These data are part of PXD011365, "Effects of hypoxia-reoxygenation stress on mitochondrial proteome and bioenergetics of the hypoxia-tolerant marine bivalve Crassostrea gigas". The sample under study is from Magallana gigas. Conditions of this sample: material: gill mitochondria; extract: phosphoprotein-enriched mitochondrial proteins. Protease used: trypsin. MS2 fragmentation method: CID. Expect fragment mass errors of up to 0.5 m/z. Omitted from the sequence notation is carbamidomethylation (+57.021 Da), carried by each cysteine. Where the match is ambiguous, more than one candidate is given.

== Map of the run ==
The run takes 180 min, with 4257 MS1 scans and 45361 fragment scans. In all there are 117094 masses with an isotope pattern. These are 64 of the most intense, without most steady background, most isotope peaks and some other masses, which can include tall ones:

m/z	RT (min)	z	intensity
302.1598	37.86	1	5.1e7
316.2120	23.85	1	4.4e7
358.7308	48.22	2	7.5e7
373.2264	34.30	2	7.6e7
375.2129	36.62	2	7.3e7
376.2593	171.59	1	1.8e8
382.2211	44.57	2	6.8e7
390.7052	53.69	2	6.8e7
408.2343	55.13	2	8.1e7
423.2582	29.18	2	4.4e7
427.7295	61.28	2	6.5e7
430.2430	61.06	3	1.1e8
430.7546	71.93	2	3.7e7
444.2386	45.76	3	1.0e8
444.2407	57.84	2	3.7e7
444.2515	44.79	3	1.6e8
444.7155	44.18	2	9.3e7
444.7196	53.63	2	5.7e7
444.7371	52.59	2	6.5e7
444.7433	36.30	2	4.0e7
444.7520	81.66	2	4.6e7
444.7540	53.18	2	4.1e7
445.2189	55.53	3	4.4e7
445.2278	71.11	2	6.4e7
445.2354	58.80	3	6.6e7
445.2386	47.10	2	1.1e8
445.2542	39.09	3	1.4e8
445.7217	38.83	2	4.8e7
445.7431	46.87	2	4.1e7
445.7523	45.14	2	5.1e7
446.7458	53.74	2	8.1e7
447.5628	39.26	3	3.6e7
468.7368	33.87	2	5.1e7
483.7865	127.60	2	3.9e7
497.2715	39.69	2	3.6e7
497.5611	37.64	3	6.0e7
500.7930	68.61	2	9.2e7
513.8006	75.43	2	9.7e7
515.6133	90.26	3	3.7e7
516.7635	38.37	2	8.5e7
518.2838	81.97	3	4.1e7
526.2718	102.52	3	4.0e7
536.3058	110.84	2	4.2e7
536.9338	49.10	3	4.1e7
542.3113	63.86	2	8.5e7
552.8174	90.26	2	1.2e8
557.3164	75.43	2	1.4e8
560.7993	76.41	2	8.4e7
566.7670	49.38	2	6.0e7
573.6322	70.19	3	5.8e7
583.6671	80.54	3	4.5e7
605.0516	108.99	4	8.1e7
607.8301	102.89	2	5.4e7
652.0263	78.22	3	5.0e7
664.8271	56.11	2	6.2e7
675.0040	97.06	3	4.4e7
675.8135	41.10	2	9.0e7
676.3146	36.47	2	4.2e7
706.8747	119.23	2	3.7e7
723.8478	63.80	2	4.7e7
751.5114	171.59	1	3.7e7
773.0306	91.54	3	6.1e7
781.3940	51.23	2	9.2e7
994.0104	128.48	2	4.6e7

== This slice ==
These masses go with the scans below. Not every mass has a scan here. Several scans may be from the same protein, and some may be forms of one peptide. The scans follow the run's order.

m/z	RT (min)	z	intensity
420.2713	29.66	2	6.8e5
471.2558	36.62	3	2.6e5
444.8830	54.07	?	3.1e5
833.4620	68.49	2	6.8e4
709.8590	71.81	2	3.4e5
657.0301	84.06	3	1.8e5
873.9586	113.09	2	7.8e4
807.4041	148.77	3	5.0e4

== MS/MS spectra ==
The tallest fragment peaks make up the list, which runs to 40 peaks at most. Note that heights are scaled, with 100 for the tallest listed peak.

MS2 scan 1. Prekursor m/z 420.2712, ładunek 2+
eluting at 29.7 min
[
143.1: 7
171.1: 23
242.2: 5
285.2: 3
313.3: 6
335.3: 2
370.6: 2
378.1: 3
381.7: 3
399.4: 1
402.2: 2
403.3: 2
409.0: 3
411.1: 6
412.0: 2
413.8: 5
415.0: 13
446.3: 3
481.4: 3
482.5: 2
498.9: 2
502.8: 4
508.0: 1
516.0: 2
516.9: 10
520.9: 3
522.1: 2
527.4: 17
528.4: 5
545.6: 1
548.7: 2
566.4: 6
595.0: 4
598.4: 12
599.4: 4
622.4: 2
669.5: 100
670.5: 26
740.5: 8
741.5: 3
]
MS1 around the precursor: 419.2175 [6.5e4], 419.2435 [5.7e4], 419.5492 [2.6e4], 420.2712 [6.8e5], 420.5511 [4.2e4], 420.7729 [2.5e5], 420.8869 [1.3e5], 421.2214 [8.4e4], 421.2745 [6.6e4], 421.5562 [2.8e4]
Fragment annotation:
  527.4 y5
  598.4 y6 +A
  669.5 y7 +A
  335.3 y7^2+
  740.5 y8 +A
  171.1 b2 +VA
  242.2 b3 +A
  313.3 b4 +A
  622.4 b7 +PLV
  143.1 a2
  285.2 a4
  528.4 y5 M+1
  599.4 y6 M+1
  670.5 y7 M+1
  741.5 y8 M+1
Interpretation: VAAAPLVAK (prob. 0.99)
From: 60S ribosomal protein L7a (CGI_10022058, K1QL67, Magallana gigas)

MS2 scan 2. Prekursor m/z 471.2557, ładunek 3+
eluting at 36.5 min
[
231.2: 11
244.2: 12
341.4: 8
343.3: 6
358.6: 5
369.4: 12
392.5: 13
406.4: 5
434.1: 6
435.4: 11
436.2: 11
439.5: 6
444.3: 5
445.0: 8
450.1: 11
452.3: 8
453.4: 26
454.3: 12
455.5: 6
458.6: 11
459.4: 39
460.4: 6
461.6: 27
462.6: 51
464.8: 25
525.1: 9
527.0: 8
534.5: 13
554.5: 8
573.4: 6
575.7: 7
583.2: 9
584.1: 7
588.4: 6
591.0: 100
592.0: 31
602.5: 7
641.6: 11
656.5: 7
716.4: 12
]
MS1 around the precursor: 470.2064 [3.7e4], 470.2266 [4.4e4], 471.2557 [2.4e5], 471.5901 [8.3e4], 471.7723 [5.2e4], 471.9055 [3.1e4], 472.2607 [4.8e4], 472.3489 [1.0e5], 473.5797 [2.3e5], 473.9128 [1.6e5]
Fragment annotation: -
Interpretation: unidentified

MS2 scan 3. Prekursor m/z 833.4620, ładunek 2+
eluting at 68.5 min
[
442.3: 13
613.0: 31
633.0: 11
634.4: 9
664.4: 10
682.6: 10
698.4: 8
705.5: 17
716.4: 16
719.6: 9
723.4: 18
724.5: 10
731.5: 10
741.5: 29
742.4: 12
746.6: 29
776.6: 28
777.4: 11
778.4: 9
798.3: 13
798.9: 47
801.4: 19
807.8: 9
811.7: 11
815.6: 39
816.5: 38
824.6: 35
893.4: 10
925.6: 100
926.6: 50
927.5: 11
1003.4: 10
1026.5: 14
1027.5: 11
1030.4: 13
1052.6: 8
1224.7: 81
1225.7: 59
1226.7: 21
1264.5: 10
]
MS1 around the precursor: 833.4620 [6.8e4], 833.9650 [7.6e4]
Fragment annotation:
  634.4 y6
  731.5 y7 +P
  925.6 y9 +PP
  1026.5 y10 +T
  1224.7 y12 +PT
  613.0 y12^2+
  746.6 y15^2+ +GPI
  442.3 b5
  741.5 b8 +PTT
  1226.7 b13
  723.4 b8-H2O
  824.6 parent-H2O^2+
  724.5 b8-H2O M+1
  742.4 b8 M+1
  926.6 y9 M+1
  1027.5 y10 M+1
  1225.7 y12 M+1
Interpretation: SSGPIPTTPPPPPPVPK (prob. 0.90)
From: Dihydrolipoyllysine-residue succinyltransferase component of 2-oxoglutarate dehydrogenase complex, mitochondrial (A0A8W8I7C5, Magallana gigas)

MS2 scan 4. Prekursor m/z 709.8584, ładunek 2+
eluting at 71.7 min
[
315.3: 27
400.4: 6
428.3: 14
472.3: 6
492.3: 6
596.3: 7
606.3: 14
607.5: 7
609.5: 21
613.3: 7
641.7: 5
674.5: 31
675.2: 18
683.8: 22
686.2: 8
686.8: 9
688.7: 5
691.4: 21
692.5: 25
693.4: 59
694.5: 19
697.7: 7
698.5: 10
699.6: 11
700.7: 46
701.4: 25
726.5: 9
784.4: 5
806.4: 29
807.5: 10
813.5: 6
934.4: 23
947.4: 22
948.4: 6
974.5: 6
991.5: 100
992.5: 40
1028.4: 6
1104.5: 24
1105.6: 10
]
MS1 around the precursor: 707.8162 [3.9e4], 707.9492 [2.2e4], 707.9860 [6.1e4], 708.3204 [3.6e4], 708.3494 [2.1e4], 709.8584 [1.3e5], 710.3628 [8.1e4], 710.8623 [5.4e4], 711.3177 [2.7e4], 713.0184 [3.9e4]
Fragment annotation:
  492.3 y4
  606.3 y5 +N
  693.4 y6 +S
  806.4 y7 +L
  934.4 y8 +Q
  991.5 y9 +G
  1104.5 y10 +I
  609.5 y11^2+ +L
  315.3 b3 +SNL
  428.3 b4 +I
  613.3 b6 +GQ
  726.5 b7 +L
  813.5 b8 +S
  1028.4 b10 +NT
  974.5 y9-NH3
  596.3 b6-NH3
  400.4 a4
  700.7 parent-H2O^2+
  607.5 y5 M+1
  694.5 y6 M+1
  807.5 y7 M+1
  992.5 y9 M+1
  1105.6 y10 M+1
Interpretation: SNLIGQLSNTDEK (prob. 0.99)
From: Tr-type G domain-containing protein (A0A8W8HV10, Magallana gigas)

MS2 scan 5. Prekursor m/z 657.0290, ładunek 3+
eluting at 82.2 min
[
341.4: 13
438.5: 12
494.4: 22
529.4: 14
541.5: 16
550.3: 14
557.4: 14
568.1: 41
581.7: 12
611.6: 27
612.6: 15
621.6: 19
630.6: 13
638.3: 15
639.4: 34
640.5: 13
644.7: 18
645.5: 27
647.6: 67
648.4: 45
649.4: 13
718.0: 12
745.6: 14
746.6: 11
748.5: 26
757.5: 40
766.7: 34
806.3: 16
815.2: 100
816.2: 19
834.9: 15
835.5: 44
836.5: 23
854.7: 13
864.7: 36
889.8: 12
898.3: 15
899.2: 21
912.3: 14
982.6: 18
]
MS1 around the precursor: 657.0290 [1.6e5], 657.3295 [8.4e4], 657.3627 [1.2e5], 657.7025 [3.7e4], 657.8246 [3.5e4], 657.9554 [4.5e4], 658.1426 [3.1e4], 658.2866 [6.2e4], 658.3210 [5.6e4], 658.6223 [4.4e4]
Fragment annotation:
  748.5 y7
  835.5 y8 +S
  982.6 y9 +F
  718.0 y13^2+
  766.7 y14^2+ +P
  815.2 y15^2+ +P
  864.7 y16^2+ +V
  341.4 b3 +LKV
  438.5 b4 +P
  745.6 b7 +PPI
  494.4 b9^2+ +NQ
  568.1 b10^2+ +F
  611.6 b11^2+ +S
  854.7 b16^2+
  912.3 b17^2+ +D
  836.5 y8 M+1
Interpretation: LKVPPPINQFSGSQTLDK (prob. 0.99)
From: 60S ribosomal protein L7a (CGI_10022058, K1QL67, Magallana gigas)

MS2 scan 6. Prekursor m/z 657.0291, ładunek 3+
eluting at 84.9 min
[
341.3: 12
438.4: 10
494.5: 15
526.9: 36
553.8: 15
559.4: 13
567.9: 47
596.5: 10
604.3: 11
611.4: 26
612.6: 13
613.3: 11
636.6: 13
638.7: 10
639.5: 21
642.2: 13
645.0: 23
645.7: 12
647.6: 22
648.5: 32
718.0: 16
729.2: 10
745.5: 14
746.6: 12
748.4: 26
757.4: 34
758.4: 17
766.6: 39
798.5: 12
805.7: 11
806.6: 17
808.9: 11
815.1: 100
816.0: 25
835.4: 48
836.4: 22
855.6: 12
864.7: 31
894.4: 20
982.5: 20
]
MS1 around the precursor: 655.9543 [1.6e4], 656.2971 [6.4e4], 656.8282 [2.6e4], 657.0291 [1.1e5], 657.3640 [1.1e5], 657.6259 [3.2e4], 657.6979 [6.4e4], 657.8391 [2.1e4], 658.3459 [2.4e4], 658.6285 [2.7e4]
The same precursor as scan 5, but 3 min later. Recurring here: scan 5's b11^2+, y7, y8, y9, y13^2+, y14^2+, y15^2+ and y16^2+.
Fragment annotation:
  604.3 y5
  748.4 y7 +GS
  835.4 y8 +S
  982.5 y9 +F
  718.0 y13^2+
  766.6 y14^2+ +P
  815.1 y15^2+ +P
  864.7 y16^2+ +V
  341.3 b3 +LKV
  438.4 b4 +P
  745.5 b7 +PPI
  494.5 b9^2+ +NQ
  567.9 b10^2+ +F
  611.4 b11^2+ +S
  836.4 y8 M+1
Interpretation: LKVPPPINQFSGSQTLDK (prob. 0.99)
From: 60S ribosomal protein L7a (CGI_10022058, K1QL67, Magallana gigas)

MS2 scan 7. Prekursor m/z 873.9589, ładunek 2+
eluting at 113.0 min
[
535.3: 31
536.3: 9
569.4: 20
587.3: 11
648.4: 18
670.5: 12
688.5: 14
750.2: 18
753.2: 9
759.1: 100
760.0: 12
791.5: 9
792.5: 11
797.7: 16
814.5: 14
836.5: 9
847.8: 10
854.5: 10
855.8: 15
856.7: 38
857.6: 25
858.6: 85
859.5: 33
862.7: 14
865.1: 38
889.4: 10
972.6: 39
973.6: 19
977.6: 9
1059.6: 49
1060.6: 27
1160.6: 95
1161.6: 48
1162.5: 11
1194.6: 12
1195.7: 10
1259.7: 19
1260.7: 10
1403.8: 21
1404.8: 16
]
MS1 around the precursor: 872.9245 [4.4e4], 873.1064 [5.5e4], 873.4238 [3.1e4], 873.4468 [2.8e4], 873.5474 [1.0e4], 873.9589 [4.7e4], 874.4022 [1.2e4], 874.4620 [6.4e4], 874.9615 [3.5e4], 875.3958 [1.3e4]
Fragment annotation:
  535.3 y4
  648.4 y5 +L
  858.6 y7 +PL
  972.6 y8 +N
  1059.6 y9 +S
  1160.6 y10 +T
  1259.7 y11 +V
  1403.8 y13 +GS
  759.1 y14^2+ +I
  587.3 b6
  688.5 b7 +T
  889.4 b9 +SN
  569.4 b6-H2O
  670.5 b7-H2O
  1194.6 b12-H2O
  865.1 parent-H2O^2+
  536.3 y4 M+1
  859.5 y7 M+1
  973.6 y8 M+1
  1060.6 y9 M+1
  1161.6 y10 M+1
  1260.7 y11 M+1
  1404.8 y13 M+1
Interpretation: MVIGSVTSNPLLCDIK (prob. 0.99)
From: Arylesterase (A0A8W8JPQ7, Magallana gigas)

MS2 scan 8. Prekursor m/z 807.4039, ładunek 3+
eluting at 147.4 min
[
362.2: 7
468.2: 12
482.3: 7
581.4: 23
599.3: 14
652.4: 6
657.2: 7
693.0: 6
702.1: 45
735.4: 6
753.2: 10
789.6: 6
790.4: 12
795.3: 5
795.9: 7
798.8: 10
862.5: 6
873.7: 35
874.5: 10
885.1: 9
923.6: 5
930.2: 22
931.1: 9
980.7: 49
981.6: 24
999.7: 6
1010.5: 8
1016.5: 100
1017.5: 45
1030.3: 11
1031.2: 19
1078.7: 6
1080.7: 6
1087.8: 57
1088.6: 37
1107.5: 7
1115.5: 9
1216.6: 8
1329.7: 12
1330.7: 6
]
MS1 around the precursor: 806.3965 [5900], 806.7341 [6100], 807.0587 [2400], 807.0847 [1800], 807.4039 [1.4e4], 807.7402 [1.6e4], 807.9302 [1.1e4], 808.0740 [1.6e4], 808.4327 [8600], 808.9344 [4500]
Fragment annotation:
  652.4 y5
  1107.5 y9
  873.7 y15^2+
  930.2 y16^2+ +L
  980.7 y17^2+ +T
  1030.3 y18^2+ +V
  1087.8 y19^2+ +D
  362.2 b3 +VFD
  790.4 b7
  885.1 b16^2+
  1080.7 b19^2+ +DIY
  862.5 y7-NH3
  1078.7 y19-H2O^2+
Interpretation: VFDVTLN(+0.98)GEHTVVENLDIYNK (prob. 0.80)
From: Malectin domain-containing protein (A0A8W8KCS5, Magallana gigas), if the peptide is right

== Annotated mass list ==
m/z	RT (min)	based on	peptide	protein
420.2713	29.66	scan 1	VAAAPLVAK	60S ribosomal protein L7a (K1QL67)
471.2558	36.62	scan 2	unknown	-
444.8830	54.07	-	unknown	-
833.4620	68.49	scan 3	SSGPIPTTPPPPPPVPK	Dihydrolipoyllysine-residue succinyltransferase component of 2-oxoglutarate dehydrogenase complex, mitochondrial (A0A8W8I7C5)
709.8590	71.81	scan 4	SNLIGQLSNTDEK	Tr-type G domain-containing protein (A0A8W8HV10)
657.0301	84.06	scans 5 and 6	LKVPPPINQFSGSQTLDK	60S ribosomal protein L7a (K1QL67)
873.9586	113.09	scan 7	MVIGSVTSNPLLCDIK	Arylesterase (A0A8W8JPQ7)
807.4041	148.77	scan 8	VFDVTLN(+0.98)GEHTVVENLDIYNK (uncertain)	Malectin domain-containing protein (A0A8W8KCS5), if the peptide is right

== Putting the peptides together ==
- Scans 1, 5 and 6: 2 peptides of 60S ribosomal protein L7a (CGI_10022058, K1QL67, Magallana gigas). These scans cover residues 31-39 and 94-111 of its 288 residues.